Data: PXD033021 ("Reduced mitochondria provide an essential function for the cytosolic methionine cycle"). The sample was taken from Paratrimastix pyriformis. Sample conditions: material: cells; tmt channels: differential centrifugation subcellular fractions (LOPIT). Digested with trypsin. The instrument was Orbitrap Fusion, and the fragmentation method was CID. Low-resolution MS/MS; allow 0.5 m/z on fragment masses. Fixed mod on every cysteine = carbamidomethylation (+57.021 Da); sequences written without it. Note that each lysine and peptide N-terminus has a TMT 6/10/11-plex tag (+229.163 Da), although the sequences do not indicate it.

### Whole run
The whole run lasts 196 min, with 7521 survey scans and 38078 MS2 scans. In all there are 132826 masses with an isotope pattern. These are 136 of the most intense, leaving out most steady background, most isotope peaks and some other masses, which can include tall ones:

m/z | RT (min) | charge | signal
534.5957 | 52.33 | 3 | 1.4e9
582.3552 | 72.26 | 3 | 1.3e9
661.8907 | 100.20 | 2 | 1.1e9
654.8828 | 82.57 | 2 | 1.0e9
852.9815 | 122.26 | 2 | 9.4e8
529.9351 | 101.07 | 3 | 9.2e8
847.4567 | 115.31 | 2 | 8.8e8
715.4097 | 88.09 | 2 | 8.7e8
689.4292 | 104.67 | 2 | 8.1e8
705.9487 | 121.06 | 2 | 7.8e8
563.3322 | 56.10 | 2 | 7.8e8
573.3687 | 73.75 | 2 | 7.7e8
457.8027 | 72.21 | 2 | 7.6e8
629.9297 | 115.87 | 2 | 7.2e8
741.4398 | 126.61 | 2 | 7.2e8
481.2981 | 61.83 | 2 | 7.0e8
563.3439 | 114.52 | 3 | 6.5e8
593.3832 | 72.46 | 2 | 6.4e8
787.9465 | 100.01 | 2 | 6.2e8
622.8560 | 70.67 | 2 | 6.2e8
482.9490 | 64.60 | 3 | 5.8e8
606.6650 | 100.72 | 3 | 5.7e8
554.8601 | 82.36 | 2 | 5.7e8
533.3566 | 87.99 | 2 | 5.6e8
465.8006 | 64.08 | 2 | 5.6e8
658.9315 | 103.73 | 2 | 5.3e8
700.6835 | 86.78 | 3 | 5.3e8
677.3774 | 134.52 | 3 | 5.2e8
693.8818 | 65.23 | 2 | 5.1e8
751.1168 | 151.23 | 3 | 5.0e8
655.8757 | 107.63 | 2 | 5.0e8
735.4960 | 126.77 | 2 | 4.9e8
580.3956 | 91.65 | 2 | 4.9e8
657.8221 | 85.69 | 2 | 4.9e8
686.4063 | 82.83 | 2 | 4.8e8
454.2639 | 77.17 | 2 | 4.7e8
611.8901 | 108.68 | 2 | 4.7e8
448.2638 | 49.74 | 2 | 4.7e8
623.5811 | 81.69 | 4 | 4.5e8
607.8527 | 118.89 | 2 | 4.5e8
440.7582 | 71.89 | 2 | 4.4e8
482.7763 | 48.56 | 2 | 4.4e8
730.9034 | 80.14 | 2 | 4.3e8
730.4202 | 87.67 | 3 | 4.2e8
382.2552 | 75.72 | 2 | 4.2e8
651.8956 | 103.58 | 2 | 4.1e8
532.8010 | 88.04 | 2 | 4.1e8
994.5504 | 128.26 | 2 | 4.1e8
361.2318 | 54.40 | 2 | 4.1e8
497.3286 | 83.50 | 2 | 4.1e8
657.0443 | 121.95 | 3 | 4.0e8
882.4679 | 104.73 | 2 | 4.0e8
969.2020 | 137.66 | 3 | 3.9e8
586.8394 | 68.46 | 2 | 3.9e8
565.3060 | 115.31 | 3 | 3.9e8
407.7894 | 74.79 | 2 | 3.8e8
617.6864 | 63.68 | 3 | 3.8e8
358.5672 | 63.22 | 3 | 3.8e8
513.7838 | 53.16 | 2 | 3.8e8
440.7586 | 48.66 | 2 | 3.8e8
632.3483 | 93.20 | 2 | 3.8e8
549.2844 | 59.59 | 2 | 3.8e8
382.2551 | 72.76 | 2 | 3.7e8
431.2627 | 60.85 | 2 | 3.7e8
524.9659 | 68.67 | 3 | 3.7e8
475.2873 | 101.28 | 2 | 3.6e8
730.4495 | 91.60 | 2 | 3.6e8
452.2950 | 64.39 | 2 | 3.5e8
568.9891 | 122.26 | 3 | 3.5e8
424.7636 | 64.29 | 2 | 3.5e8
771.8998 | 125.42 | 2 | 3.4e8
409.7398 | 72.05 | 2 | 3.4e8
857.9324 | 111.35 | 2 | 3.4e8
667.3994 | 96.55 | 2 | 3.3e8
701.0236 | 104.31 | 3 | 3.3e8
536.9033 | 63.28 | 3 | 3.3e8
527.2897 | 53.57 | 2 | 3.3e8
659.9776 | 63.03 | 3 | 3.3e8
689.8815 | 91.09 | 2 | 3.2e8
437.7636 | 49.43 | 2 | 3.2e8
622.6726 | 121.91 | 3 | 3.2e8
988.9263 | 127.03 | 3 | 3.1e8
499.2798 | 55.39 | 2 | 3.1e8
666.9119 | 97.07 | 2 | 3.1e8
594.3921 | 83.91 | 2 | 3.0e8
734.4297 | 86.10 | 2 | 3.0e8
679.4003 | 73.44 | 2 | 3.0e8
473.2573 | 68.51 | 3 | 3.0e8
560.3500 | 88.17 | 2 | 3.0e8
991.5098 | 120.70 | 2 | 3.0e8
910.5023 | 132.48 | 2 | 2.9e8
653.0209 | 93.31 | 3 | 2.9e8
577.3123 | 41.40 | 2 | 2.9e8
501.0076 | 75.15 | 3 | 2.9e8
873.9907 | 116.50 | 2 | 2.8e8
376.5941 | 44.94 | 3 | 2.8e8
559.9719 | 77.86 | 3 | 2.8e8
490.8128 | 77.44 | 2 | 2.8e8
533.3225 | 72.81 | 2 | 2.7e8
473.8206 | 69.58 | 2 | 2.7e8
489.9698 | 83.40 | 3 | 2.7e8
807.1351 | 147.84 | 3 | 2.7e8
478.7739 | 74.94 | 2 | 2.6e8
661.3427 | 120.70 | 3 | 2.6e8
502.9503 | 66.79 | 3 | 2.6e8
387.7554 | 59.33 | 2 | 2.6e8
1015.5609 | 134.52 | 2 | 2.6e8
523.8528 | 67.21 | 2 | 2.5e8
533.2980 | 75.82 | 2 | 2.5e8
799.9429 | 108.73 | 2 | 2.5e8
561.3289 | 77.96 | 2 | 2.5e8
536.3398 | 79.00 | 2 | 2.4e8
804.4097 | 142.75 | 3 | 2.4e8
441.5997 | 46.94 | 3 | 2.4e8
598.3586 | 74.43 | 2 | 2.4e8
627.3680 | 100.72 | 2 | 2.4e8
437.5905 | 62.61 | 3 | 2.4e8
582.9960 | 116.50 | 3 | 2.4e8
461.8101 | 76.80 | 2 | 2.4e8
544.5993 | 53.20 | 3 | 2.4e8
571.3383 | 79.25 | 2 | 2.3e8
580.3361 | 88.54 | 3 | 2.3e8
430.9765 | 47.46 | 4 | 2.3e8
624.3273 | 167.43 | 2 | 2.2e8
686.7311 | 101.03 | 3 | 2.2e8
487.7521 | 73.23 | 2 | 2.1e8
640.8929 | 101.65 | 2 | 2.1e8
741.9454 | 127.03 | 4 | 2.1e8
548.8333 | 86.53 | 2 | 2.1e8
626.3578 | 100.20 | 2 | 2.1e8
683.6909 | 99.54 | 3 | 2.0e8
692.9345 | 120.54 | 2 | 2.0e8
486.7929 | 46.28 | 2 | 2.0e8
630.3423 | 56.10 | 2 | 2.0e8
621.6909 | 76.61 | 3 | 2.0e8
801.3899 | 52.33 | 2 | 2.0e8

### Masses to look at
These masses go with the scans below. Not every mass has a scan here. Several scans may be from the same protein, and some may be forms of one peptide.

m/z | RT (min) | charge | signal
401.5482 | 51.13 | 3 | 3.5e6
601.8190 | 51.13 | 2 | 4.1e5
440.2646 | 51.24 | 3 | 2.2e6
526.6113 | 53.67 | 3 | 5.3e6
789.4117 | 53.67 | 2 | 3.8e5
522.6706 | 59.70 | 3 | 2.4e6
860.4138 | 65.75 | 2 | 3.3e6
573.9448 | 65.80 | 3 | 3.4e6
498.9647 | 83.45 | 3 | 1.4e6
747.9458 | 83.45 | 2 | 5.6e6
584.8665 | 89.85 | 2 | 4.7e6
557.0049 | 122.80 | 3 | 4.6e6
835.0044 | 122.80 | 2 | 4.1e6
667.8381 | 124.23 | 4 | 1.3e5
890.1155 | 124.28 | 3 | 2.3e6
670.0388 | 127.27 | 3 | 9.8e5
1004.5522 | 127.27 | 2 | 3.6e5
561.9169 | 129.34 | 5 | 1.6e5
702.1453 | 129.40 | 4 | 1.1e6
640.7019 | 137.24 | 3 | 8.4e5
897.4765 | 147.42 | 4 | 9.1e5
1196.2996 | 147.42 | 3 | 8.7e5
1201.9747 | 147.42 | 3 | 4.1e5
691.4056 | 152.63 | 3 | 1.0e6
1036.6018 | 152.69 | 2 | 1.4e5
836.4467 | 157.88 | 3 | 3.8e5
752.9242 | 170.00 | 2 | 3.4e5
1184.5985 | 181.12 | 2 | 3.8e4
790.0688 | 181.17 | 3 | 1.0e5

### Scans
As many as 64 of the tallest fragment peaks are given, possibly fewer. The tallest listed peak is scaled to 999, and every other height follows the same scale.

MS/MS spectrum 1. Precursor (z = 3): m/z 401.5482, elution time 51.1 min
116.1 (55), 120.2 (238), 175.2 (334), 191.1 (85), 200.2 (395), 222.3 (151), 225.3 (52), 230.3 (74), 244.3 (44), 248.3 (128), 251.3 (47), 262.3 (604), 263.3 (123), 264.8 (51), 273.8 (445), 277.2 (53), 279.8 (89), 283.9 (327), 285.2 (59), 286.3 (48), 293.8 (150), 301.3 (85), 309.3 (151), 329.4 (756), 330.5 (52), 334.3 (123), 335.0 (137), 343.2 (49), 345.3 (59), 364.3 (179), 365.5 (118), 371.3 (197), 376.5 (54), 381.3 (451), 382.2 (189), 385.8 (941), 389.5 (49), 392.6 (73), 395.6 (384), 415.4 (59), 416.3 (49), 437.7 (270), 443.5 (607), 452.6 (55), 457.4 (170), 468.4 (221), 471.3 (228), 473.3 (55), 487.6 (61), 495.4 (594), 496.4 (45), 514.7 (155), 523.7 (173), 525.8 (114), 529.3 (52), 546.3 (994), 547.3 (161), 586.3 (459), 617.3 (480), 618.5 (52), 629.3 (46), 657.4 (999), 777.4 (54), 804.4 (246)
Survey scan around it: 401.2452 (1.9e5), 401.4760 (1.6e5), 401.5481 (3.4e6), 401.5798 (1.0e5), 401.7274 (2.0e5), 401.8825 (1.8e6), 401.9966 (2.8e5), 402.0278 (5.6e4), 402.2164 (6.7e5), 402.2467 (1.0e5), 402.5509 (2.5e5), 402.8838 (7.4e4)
Top hit: VPCAFHSR
Chance of being right: 0.99
Fragment annotation: Imm-F 120.2, y1 175.2, y3^2 200.2, y2 262.3, y4^2 273.8, a1 301.3, y5^2 309.3, b1 or b4^2 329.4, y6^2 389.5, precursor-H2O^3 395.6, y7^2 437.7, b6^2 471.3, b7^2 514.7, y4-NH3 529.3, y4 546.3, y4 iso1 547.3, b3 586.3, y5 617.3, y5 iso1 618.5, b4 657.4, y6 777.4, b5 804.4

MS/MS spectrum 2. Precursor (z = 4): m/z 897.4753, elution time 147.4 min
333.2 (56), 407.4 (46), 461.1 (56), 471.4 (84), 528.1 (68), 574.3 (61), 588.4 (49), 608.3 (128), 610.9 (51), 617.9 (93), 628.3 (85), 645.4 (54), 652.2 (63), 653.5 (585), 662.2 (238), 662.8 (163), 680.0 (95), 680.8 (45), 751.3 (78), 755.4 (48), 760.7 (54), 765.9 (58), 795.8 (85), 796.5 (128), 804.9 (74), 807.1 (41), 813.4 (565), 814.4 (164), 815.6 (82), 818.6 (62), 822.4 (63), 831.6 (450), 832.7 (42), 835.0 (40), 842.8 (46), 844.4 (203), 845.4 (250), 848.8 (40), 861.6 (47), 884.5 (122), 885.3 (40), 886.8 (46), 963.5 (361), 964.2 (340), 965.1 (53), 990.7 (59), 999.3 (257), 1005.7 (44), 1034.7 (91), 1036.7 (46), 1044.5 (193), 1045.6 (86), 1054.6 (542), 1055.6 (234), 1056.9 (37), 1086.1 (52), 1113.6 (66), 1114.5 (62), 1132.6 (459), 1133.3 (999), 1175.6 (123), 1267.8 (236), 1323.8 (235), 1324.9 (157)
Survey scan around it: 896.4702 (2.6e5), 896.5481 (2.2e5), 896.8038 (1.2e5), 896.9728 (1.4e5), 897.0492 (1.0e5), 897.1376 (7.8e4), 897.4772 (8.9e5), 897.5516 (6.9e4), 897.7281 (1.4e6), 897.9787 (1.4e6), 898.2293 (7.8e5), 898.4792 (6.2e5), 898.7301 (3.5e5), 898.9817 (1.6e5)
Top hit: STPLSEPLPTAPVAAPESPAVAVMCAPAALQSAR
Chance of being right: 0.90
Fragment annotation: y3 333.2, y8^2 407.4, y4 461.1, b7^2 471.4, y5 574.3, y11^2 588.4, b4 or y6-NH3 628.3, y6 645.4, y8-NH3 796.5, y16^2 807.1, y8 813.4, y8 iso1 814.4, b15^2 831.6, b6 844.4, y9 884.5, y9 iso1 885.3, y19^2 963.5, y20^2 999.3, y21^2 1034.7, y10 1044.5, y10 iso1 1045.6, b8 1054.6, b8 iso1 1055.6, y23^2 1132.6, y11 1175.6, b11 or y27^2 1323.8

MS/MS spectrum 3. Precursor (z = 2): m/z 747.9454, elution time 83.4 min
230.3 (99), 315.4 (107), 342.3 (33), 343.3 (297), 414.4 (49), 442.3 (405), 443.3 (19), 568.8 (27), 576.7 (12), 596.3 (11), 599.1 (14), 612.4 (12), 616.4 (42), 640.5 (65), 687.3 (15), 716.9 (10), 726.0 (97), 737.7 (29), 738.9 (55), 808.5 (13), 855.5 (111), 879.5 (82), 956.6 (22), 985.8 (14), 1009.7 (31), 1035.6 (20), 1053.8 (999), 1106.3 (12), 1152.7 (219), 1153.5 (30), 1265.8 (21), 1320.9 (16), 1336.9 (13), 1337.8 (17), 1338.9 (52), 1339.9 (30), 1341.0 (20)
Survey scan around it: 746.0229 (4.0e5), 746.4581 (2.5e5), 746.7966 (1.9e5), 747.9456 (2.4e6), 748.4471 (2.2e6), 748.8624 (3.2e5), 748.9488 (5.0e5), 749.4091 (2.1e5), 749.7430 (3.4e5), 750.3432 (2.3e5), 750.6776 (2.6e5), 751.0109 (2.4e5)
Top hit: IVPTPAAPATATR
Chance of being right: 0.99
Fragment annotation: a1 315.4, b1 343.3, a2 414.4, b2 442.3, b2 iso1 443.3, y6 616.4, b4 640.5, b5 737.7, precursor-H2O^2 738.9, b6 808.5, y9 855.5, b7 879.5, y10 956.6, y11-H2O 1035.6, y11 1053.8, y12 1152.7, y12 iso1 1153.5, b12 1320.9

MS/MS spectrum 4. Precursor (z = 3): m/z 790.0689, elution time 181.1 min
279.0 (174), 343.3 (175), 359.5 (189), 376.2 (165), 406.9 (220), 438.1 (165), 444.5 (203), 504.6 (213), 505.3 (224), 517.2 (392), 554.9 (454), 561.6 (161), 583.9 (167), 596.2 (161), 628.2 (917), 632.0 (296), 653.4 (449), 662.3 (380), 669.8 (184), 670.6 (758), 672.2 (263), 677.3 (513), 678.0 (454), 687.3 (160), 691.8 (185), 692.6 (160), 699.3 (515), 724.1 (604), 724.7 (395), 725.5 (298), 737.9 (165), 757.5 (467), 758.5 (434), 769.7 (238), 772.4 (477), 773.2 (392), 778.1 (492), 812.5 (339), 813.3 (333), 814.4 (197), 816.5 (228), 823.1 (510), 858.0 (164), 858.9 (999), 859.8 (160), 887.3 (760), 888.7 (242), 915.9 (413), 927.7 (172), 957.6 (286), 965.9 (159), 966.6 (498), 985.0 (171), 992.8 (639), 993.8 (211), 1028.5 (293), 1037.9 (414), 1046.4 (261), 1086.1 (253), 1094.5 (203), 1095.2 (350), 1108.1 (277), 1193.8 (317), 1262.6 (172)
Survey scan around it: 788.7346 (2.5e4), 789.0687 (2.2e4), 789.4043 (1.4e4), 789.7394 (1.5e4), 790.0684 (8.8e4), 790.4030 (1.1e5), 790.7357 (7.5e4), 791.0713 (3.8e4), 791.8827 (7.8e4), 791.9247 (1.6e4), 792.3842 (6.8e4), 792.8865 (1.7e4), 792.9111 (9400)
Top hit: DVPALSPVVFVCMAGGTAANY
Chance of being right: 0.90
Fragment annotation: y4 438.1, y6 596.2, b10^2 628.2, y7 653.4, b11^2 677.3, y8 724.1, b12^2 757.5, b6 812.5, b13^2 823.1, b14^2 858.9, b15^2 887.3, b16^2 915.9, b17^2 965.9, b18-H2O^2 992.8, b20^2 1094.5

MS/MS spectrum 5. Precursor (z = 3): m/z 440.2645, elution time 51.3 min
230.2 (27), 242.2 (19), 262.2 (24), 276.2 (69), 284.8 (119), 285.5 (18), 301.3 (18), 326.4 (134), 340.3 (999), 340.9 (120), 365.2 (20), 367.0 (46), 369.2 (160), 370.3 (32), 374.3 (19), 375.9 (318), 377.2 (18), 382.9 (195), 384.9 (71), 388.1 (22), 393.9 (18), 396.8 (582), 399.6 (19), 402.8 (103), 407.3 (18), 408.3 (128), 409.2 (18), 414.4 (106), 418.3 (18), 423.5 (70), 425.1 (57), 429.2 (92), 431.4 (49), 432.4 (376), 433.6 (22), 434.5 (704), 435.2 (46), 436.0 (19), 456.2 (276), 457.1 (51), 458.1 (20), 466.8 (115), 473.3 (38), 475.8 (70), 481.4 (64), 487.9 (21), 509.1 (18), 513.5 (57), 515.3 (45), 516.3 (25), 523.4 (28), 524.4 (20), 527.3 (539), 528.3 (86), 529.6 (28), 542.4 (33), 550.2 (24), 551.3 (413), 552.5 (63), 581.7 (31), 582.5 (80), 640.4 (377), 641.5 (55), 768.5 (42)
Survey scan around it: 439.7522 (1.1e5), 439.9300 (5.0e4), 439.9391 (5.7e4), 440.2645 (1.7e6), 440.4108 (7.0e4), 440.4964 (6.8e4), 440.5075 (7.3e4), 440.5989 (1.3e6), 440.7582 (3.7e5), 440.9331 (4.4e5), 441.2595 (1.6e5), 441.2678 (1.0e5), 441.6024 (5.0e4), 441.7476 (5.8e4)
Top hit: AIHQLASPPR
Chance of being right: 0.99
Fragment annotation: b3^2 276.2, b4^2 or y9^3 340.3, y3 369.2, y3 iso1 370.3, y7-H2O^2 375.9, y7^2 384.9, b5^2 396.8, b6^2 432.4, precursor-H2O^3 434.5, y4 456.2, y4 iso1 457.1, b7-H2O^2 466.8, b7^2 475.8, a3 523.4, y5 527.3, y5 iso1 528.3, b3 551.3, b3 iso1 552.5, y6 640.4, y6 iso1 641.5, y7 768.5

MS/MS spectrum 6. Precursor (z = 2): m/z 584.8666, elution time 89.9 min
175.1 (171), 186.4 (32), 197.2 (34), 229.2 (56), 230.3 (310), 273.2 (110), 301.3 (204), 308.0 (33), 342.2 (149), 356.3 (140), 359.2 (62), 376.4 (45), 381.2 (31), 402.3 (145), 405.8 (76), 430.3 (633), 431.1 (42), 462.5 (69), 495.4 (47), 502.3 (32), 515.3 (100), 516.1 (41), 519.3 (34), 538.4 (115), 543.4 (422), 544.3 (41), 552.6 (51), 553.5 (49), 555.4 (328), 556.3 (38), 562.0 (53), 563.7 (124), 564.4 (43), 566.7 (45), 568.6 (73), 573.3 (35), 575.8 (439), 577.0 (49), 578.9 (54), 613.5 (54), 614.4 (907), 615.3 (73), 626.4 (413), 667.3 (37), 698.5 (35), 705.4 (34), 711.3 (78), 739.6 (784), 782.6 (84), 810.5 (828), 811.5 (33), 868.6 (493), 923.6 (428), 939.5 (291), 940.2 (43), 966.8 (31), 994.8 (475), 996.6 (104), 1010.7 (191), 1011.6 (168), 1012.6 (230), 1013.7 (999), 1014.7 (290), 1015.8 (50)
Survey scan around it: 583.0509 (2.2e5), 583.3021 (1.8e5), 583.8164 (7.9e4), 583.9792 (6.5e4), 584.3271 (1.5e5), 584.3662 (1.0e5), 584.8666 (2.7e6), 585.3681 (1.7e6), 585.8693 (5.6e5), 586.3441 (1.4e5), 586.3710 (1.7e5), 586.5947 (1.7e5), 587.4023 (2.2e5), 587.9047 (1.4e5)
Top hit: AELAPVLAR
Chance of being right: 0.99
Fragment annotation: y1 175.1, y2-NH3 229.2, a1 273.2, b1 301.3, y3-NH3 342.2, y3 359.2, a2 402.3, b2 430.3, a3 515.3, y5-NH3 538.4, b3 543.4, b3 iso1 544.3, y5 555.4, y5 iso1 556.3, precursor-H2O^2 575.8, b4 614.4, b4 iso1 615.3, y6 626.4, b5 711.3, y7 739.6, a6 782.6, b6 810.5, b6 iso1 811.5, y8 868.6, b7 923.6, b8 994.8

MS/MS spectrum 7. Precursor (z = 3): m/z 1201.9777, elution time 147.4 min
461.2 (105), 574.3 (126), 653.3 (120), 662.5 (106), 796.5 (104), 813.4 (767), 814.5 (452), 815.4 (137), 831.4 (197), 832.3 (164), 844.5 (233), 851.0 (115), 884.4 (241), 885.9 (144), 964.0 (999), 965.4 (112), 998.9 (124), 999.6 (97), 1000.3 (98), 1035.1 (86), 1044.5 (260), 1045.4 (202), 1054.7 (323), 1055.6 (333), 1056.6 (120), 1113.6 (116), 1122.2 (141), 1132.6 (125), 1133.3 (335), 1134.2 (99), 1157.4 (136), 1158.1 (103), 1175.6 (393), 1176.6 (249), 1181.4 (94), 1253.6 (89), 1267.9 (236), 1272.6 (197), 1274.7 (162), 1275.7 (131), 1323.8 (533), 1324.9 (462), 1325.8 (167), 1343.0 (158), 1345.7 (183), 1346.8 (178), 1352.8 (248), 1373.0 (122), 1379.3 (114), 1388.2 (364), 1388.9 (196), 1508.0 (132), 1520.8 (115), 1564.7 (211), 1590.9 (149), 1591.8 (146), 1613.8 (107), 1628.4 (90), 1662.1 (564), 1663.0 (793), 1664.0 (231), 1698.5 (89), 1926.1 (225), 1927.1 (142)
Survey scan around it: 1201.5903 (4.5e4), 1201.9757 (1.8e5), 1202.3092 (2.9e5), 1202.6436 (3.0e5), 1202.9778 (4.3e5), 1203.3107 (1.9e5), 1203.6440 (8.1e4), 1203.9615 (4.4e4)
Top hit: STPLSEPLPTAPVAAPESPAVAVM(ox)CAPAALQSAR selected as M+1
Chance of being right: 0.70
Not ruled out: STPLSEPLPTAPVAAPESP(ox)AVAVMCAPAALQSAR selected as M+1 (0.15)
Localization is not certain.
Fragment annotation (best match): y4 461.2, y5 574.3, b11^2 662.5, y8-NH3 796.5, y8 813.4, y8 iso1 814.5, b6 844.5, y9 884.4, y10 1044.5, y10 iso1 1045.4, b8 1054.7, b22^2 1157.4, y12-H2O 1272.6, b11 1323.8, b11 iso1 1324.9, b14 1590.9, b14 iso1 1591.8, b15 1662.1

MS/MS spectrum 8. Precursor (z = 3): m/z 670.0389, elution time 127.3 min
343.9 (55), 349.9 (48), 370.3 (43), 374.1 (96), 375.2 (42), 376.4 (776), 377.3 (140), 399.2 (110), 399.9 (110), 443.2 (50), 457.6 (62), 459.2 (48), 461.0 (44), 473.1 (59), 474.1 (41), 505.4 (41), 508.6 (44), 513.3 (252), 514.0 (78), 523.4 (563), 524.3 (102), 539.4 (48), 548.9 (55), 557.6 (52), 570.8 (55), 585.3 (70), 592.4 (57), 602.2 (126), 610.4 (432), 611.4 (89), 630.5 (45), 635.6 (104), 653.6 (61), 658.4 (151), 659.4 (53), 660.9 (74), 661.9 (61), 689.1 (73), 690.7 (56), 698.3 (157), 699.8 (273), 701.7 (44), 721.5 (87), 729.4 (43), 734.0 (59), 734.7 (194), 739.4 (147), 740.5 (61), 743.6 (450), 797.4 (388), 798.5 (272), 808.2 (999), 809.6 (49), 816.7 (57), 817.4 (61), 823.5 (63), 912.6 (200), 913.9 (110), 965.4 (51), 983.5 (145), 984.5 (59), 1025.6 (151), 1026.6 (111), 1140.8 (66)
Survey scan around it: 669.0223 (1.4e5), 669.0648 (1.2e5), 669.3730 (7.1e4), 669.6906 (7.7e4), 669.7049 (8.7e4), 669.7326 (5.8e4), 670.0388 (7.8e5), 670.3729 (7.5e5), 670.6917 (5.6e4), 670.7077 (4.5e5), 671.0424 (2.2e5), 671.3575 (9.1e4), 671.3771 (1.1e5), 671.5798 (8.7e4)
Top hit: GGIQLVDIDEESFK
Chance of being right: 0.99
Fragment annotation: y4^2 370.3, y1 376.4, y1 iso1 377.3, b6^2 399.2, y2-H2O 505.4, b8^2 513.3, y2 523.4, y2 iso1 524.3, y7^2 548.9, b9^2 570.8, b4 585.3, y3-H2O 592.4, y3 610.4, y3 iso1 611.4, b10^2 635.6, b5 698.3, b11^2 699.8, y4-H2O 721.5, y4 739.4, y4 iso1 740.5, b12^2 743.6, b6 797.4, b13-H2O^2 808.2, b7 912.6, y6 983.5, y6 iso1 984.5, b8 1025.6, b8 iso1 1026.6

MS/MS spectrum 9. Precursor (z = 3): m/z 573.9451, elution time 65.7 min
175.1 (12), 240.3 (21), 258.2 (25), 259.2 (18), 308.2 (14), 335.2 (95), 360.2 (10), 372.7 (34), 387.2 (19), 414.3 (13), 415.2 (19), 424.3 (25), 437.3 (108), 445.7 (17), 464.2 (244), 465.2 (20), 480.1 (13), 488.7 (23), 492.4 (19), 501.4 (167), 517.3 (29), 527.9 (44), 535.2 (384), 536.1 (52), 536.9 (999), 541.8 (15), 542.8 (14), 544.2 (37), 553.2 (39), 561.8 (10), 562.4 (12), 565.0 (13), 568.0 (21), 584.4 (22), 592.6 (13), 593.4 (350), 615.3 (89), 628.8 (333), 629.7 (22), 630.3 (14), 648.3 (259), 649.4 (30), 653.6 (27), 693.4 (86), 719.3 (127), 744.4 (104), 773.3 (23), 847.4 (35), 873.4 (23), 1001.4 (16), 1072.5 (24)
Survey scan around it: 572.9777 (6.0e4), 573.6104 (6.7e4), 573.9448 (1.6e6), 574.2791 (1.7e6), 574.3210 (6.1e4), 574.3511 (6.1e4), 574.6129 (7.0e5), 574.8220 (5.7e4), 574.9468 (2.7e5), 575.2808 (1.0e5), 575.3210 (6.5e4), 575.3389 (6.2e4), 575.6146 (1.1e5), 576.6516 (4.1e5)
Top hit: DQAAEEQALAECR
Chance of being right: 0.99
Fragment annotation: y2 335.2, b5^2 372.7, y7^2 424.3, b6^2 437.3, y3 464.2, y3 iso1 465.2, y8^2 488.7, b7^2 501.4, y4-H2O 517.3, b8-H2O^2 527.9, y4 535.2, y4 iso1 536.1, b8^2 536.9, b3 544.2, y9^2 553.2, precursor-H2O^3 568.0, b9-H2O^2 584.4, b9^2 593.4, b4 615.3, b10^2 628.8, y5 648.3, y5 iso1 649.4, b11^2 693.4, y6 719.3, b5 744.4, b12^2 773.3, y7 847.4, b6 873.4, b7 1001.4, b8 1072.5

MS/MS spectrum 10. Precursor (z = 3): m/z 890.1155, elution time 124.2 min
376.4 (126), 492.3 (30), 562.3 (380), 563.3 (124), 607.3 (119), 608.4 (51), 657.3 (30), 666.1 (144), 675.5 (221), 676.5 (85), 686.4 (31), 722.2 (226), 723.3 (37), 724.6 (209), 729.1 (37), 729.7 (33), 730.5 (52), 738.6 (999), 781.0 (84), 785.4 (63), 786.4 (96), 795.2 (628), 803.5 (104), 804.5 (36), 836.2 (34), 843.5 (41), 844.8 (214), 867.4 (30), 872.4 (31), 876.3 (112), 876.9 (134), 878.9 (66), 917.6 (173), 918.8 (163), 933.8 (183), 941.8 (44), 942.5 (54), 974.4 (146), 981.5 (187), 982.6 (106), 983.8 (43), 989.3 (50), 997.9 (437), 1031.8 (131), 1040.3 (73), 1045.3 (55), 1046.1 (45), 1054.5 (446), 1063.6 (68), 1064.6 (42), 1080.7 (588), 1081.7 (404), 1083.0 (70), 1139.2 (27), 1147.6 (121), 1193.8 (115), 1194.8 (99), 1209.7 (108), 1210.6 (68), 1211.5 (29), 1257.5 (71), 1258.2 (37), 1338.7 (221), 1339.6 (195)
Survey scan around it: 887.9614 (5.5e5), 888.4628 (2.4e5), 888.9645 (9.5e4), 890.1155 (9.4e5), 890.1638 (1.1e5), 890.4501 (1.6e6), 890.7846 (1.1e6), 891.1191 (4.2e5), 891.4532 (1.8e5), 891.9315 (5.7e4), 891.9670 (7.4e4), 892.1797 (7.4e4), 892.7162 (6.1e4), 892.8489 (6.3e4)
Top hit: YVDDSGDVEEHIYNQIWK
Chance of being right: 0.99
Fragment annotation: y1 376.4, b2 492.3, y2 562.3, y2 iso1 563.3, b3 607.3, b3 iso1 608.4, y8^2 666.1, y3 675.5, y3 iso1 676.5, y9^2 730.5, b11^2 738.6, y10^2 or b12^2 795.2, y4 803.5, y4 iso1 804.5, y11^2 844.8, b13-H2O^2 867.4, b13^2 876.3, y5 917.6, b14^2 933.8, y14^2 974.4, b7 981.5, b7 iso1 982.6, b15^2 997.9, y15^2 1031.8, y6-NH3 1063.6, y6-NH3 iso1 1064.6, y6 1080.7, y6 iso1 1081.7, y7 1193.8, y7 iso1 1194.8, b9 1209.7, b9 iso1 1210.6, b10 1338.7, b10 iso1 1339.6

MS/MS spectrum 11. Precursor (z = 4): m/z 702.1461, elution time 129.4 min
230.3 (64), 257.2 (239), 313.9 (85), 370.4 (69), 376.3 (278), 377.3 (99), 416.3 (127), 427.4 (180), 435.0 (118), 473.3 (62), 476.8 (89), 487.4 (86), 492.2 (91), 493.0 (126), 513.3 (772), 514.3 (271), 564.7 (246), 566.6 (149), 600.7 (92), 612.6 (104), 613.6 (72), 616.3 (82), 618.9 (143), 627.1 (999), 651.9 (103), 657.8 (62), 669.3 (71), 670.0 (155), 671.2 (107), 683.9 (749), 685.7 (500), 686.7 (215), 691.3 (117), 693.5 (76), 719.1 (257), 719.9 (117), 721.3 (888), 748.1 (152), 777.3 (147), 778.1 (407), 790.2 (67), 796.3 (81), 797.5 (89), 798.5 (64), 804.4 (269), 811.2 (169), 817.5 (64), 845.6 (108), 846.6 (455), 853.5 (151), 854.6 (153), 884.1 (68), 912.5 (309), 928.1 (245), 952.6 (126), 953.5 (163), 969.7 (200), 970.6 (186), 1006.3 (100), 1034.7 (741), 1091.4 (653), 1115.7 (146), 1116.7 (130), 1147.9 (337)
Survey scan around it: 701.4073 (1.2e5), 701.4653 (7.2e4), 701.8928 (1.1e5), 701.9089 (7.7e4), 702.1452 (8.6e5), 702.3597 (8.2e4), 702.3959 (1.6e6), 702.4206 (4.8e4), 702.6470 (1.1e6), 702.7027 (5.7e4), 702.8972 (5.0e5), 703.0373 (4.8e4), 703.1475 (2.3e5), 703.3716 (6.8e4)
Top hit: ADAPIVGVYHLAGLTDDELIHK
Chance of being right: 0.99
Fragment annotation: y2^2 257.2, y3^2 313.9, y4^2 370.4, y1 376.3, y1 iso1 377.3, b2 416.3, y5^2 435.0, b3 487.4, y6^2 492.2, y2 513.3, y2 iso1 514.3, y14^3 618.9, b10^2 627.1, y15^3 651.9, a5 669.3, y10^2 685.7, b12^2 719.1, y11^2 or y4-H2O 721.3, b14^2 804.4, b7 853.5, b15^2 854.6, b16^2 912.5, b8 952.6, b17^2 969.7, b9 1115.7, b9 iso1 1116.7

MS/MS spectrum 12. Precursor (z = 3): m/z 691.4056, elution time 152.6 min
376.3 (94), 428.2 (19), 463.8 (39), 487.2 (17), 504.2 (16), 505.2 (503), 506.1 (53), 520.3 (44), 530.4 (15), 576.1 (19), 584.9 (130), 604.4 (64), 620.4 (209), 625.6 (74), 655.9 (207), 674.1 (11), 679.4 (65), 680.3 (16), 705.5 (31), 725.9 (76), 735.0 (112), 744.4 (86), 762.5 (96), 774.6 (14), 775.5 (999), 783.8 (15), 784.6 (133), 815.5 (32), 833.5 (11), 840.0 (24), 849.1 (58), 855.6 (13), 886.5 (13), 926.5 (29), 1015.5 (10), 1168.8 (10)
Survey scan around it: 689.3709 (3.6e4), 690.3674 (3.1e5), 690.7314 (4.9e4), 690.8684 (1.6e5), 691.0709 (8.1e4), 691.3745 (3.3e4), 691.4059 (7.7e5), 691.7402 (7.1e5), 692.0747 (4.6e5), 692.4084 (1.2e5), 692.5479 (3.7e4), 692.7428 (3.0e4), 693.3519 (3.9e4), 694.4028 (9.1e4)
Top hit: AEQLIAALEAAGTVEK
Chance of being right: 0.99
Fragment annotation: y1 376.3, b7^2 463.8, y2 505.2, y2 iso1 506.1, b8^2 520.3, b9^2 584.9, y3 604.4, b10^2 620.4, b11^2 655.9, y4 705.5, b13-H2O^2 725.9, b13^2 735.0, y5-H2O 744.4, y5 762.5, b14-H2O^2 775.5, b5 or b14^2 784.6, y6-H2O 815.5, y6 833.5, b15-H2O^2 840.0, b15^2 849.1, b6 855.6, b7 926.5, b9 1168.8

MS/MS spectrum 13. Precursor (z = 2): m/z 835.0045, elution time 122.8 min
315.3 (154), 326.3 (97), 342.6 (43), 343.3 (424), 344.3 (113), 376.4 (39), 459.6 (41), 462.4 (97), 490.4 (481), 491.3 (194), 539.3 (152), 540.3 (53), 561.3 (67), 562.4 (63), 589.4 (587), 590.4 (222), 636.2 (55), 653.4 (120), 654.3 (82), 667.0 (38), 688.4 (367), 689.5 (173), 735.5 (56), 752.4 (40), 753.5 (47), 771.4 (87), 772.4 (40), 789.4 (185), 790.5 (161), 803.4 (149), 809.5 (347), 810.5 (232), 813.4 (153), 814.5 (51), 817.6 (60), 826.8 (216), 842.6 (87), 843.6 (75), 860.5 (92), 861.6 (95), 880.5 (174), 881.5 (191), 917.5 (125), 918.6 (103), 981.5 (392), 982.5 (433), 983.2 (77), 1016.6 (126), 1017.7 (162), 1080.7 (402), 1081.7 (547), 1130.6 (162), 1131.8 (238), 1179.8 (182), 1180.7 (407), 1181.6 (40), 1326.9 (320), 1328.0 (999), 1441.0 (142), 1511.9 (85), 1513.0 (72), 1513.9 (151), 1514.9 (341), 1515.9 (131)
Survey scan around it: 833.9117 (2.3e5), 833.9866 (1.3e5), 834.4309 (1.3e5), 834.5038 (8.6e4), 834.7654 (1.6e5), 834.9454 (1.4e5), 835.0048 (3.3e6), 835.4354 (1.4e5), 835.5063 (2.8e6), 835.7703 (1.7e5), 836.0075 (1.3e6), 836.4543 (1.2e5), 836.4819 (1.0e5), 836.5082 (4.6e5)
Top hit: LFVVTAGVNPVPAR
Chance of being right: 0.99
Fragment annotation: a1 315.3, y3-NH3 326.3, b1 or y3 343.3, a2 462.4, b2 490.4, y5 539.3, y5 iso1 540.3, a3 561.3, b3 589.4, y6-NH3 636.2, y6 653.4, b4 688.4, b4 iso1 689.5, y7-NH3 735.5, y7 752.4, b5-H2O 771.4, b5-H2O iso1 772.4, b5 789.4, y8 809.5, y8 iso1 810.5, b6-H2O 842.6, b6 860.5, y9 880.5, b7 917.5, y10 981.5, b8 1016.6, y11 1080.7, b9 1130.6, y12 1179.8, y13 or b11 1326.9

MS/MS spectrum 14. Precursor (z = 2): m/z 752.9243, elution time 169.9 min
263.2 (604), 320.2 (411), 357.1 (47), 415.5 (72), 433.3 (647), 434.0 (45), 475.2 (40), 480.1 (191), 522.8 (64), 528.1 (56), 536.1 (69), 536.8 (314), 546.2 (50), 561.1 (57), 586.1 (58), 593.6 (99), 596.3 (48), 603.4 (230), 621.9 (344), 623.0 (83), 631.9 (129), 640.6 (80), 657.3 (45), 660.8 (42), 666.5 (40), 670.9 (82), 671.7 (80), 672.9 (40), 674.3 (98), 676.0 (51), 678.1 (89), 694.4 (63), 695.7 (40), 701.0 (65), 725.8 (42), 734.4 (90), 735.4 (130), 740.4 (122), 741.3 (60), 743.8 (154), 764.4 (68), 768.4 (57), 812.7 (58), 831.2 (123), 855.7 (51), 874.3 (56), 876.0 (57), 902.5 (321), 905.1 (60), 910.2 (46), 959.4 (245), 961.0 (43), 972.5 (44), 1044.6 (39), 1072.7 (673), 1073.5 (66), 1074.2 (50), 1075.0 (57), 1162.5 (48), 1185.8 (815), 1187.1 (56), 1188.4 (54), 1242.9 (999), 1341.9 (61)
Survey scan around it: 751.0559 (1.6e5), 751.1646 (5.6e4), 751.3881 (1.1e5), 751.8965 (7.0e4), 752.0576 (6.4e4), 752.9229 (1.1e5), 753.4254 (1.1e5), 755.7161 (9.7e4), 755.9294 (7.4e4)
Top hit: LSMAQAAGILGPF
Chance of being right: 0.99
Fragment annotation: y2 263.2, y3 320.2, y4 433.3, y6 603.4, y7 674.3, precursor-H2O^2 743.8, b7 902.5, b8 959.4, a9 1044.6, b9 1072.7, b9 iso1 1073.5, b10 1185.8, b11 1242.9

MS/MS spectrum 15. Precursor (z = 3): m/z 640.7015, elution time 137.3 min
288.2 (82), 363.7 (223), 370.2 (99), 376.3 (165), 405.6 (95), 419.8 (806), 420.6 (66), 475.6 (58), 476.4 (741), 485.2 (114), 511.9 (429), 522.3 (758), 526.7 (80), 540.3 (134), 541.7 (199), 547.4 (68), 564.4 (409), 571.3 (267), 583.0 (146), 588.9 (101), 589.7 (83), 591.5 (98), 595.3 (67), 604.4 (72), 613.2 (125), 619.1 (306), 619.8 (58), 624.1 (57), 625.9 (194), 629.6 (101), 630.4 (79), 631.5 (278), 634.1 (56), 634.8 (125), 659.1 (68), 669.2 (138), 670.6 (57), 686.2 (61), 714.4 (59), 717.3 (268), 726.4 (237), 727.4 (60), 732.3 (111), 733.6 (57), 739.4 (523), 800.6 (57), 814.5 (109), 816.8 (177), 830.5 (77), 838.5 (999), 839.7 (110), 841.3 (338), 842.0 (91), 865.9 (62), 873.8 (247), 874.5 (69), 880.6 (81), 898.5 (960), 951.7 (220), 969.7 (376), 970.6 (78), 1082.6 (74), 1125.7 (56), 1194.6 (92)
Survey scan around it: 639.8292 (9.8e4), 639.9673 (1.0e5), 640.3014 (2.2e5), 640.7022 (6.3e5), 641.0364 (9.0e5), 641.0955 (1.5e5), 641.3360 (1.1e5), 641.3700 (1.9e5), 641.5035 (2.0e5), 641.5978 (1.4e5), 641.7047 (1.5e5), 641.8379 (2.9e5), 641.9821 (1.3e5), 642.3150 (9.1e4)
Top hit: DLLPAVLAGDGFPHLR
Chance of being right: 0.99
Fragment annotation: y2 288.2, y6^2 363.7, b6^2 419.8, b7^2 or y9-H2O^2 476.4, y9^2 485.2, b8^2 511.9, y4 522.3, b9^2 540.3, y10^2 541.7, b3 571.3, b10-H2O^2 588.9, y11^2 591.5, precursor-H2O^3 634.8, y5 669.2, y6 726.4, y6 iso1 727.4, y14^2 732.3, b5 739.4, b14^2 816.8, b6 838.5, b6 iso1 839.7, y7 841.3, b15^2 873.8, y8 898.5, b7 951.7, y9 969.7, y9 iso1 970.6, y10 1082.6, b10 1194.6

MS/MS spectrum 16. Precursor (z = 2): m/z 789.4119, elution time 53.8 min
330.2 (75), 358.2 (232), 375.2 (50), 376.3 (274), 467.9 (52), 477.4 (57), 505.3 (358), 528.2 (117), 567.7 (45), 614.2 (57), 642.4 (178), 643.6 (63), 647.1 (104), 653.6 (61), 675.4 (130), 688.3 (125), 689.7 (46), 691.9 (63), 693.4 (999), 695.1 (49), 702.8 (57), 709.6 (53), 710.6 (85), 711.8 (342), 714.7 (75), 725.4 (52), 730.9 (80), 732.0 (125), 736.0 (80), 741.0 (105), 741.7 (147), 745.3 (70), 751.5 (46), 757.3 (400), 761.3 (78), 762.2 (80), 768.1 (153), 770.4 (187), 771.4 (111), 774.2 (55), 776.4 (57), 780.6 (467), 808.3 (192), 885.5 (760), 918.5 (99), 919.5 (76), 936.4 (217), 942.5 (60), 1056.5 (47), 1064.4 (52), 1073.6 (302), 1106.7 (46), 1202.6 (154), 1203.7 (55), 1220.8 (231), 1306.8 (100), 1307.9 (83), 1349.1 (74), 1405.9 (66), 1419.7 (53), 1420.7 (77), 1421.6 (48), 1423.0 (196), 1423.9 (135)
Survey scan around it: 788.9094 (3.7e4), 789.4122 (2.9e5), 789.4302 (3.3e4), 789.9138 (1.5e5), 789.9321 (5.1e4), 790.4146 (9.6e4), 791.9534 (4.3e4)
Top hit: QFHQDGMEK
Chance of being right: 0.99
Fragment annotation: a1 330.2, b1 358.2, y1 376.3, a2 477.4, y2 or b2 505.3, a3 614.2, b3 642.4, y4-H2O 675.4, y4 693.4, b4 770.4, b4 iso1 771.4, precursor-H2O^2 780.6, y5 808.3, b5 885.5, y6-H2O 918.5, y6 936.4, b6 942.5, y7 1073.6, b8 1202.6, y8 1220.8

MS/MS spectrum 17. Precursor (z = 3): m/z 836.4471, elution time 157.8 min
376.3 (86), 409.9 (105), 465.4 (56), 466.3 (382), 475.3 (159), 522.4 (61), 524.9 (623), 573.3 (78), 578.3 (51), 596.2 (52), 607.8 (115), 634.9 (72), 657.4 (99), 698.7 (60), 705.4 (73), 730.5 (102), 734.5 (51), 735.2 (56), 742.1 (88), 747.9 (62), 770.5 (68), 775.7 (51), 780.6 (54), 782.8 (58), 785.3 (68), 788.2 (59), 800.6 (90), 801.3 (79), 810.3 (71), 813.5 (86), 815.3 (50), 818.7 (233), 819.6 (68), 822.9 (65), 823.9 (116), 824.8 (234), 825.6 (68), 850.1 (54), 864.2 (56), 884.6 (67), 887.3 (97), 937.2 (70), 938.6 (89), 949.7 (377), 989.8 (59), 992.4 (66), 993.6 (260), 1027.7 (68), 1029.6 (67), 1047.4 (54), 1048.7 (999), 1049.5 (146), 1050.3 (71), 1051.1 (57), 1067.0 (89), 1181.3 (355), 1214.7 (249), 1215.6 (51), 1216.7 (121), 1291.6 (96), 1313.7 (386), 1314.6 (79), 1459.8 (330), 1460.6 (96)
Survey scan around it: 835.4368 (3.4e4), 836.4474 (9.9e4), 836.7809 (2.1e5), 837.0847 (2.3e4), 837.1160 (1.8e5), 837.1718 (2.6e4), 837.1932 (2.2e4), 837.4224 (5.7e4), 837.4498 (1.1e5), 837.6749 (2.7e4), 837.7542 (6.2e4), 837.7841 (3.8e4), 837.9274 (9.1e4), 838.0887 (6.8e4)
Top hit: LYQTTLVPAPTTAGENVFEVQ
Chance of being right: 0.90
Fragment annotation: b6^2 475.3, y4 522.4, b7^2 524.9, b10^2 657.4, b14-H2O^2 813.5, y7 864.2, b15^2 887.3, b6 949.7, y9 992.4, b17^2 993.6, b7 1048.7, b7 iso1 1049.5, b18^2 1067.0, b20^2 1181.3, b9 1216.7, y12 1291.6, b10 1313.7, b10 iso1 1314.6, y14 1459.8

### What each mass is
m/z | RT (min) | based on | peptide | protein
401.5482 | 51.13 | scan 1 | VPCAFHSR | 6-deoxyerythronolide-B synthase EryA1 (A0ABQ8UUU9)
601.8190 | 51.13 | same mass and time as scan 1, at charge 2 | VPCAFHSR | 6-deoxyerythronolide-B synthase EryA1 (A0ABQ8UUU9)
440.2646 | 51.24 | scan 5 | AIHQLASPPR | 6-deoxyerythronolide-B synthase EryA1 (A0ABQ8UUU9)
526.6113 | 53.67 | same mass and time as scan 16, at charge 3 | QFHQDGMEK | 6-deoxyerythronolide-B synthase EryA1 (A0ABQ8UUU9)
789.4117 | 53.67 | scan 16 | QFHQDGMEK | 6-deoxyerythronolide-B synthase EryA1 (A0ABQ8UUU9)
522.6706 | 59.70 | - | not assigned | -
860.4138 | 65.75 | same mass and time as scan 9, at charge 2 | DQAAEEQALAECR | 6-deoxyerythronolide-B synthase EryA1 (A0ABQ8UUU9)
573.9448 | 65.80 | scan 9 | DQAAEEQALAECR | 6-deoxyerythronolide-B synthase EryA1 (A0ABQ8UUU9)
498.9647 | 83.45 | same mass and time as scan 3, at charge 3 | IVPTPAAPATATR | 6-deoxyerythronolide-B synthase EryA1 (A0ABQ8UUU9)
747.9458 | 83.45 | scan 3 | IVPTPAAPATATR | 6-deoxyerythronolide-B synthase EryA1 (A0ABQ8UUU9)
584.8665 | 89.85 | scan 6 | AELAPVLAR | 6-deoxyerythronolide-B synthase EryA1 (A0ABQ8UUU9)
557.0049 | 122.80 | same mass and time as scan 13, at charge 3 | LFVVTAGVNPVPAR | 6-deoxyerythronolide-B synthase EryA1 (A0ABQ8UUU9)
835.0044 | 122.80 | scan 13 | LFVVTAGVNPVPAR | 6-deoxyerythronolide-B synthase EryA1 (A0ABQ8UUU9)
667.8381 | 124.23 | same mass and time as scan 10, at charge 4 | YVDDSGDVEEHIYNQIWK | 6-deoxyerythronolide-B synthase EryA1 (A0ABQ8UUU9)
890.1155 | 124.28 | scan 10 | YVDDSGDVEEHIYNQIWK | 6-deoxyerythronolide-B synthase EryA1 (A0ABQ8UUU9)
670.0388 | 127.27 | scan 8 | GGIQLVDIDEESFK | 6-deoxyerythronolide-B synthase EryA1 (A0ABQ8UUU9)
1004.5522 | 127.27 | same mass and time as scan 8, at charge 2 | GGIQLVDIDEESFK | 6-deoxyerythronolide-B synthase EryA1 (A0ABQ8UUU9)
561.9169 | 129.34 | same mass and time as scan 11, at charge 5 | ADAPIVGVYHLAGLTDDELIHK | 6-deoxyerythronolide-B synthase EryA1 (A0ABQ8UUU9)
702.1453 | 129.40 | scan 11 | ADAPIVGVYHLAGLTDDELIHK | 6-deoxyerythronolide-B synthase EryA1 (A0ABQ8UUU9)
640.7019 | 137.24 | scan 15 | DLLPAVLAGDGFPHLR | 6-deoxyerythronolide-B synthase EryA1 (A0ABQ8UUU9)
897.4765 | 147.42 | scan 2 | STPLSEPLPTAPVAAPESPAVAVMCAPAALQSAR | 6-deoxyerythronolide-B synthase EryA1 (A0ABQ8UUU9)
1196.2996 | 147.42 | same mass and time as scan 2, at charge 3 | STPLSEPLPTAPVAAPESPAVAVMCAPAALQSAR | 6-deoxyerythronolide-B synthase EryA1 (A0ABQ8UUU9)
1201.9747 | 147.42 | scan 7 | STPLSEPLPTAPVAAPESPAVAVM(ox)CAPAALQSAR selected as M+1 (site uncertain) | 6-deoxyerythronolide-B synthase EryA1 (A0ABQ8UUU9)
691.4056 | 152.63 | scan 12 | AEQLIAALEAAGTVEK | 6-deoxyerythronolide-B synthase EryA1 (A0ABQ8UUU9)
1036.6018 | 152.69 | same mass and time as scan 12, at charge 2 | AEQLIAALEAAGTVEK | 6-deoxyerythronolide-B synthase EryA1 (A0ABQ8UUU9)
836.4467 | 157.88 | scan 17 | LYQTTLVPAPTTAGENVFEVQ | 6-deoxyerythronolide-B synthase EryA1 (A0ABQ8UUU9)
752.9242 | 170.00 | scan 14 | LSMAQAAGILGPF | 6-deoxyerythronolide-B synthase EryA1 (A0ABQ8UUU9)
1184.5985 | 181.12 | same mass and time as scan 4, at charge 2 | DVPALSPVVFVCMAGGTAANY | 6-deoxyerythronolide-B synthase EryA1 (A0ABQ8UUU9)
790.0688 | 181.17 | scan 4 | DVPALSPVVFVCMAGGTAANY | 6-deoxyerythronolide-B synthase EryA1 (A0ABQ8UUU9)

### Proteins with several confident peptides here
- Scans 1, 2, 3, 4, 5, 6, 7, 8, 9, 10, 11, 12, 13, 14, 15, 16 and 17: 16 peptides of 6-deoxyerythronolide-B synthase EryA1 (PAPYR_2110, A0ABQ8UUU9). These scans cover residues 3129-3144, 3186-3193, 3360-3368, 3488-3508, 3732-3783, 3871-3883, 3896-3919, 4165-4177, 4482-4490, 4493-4514, 4818-4838, 4940-4953, 5523-5538 and 6217-6229 of its 6229 residues.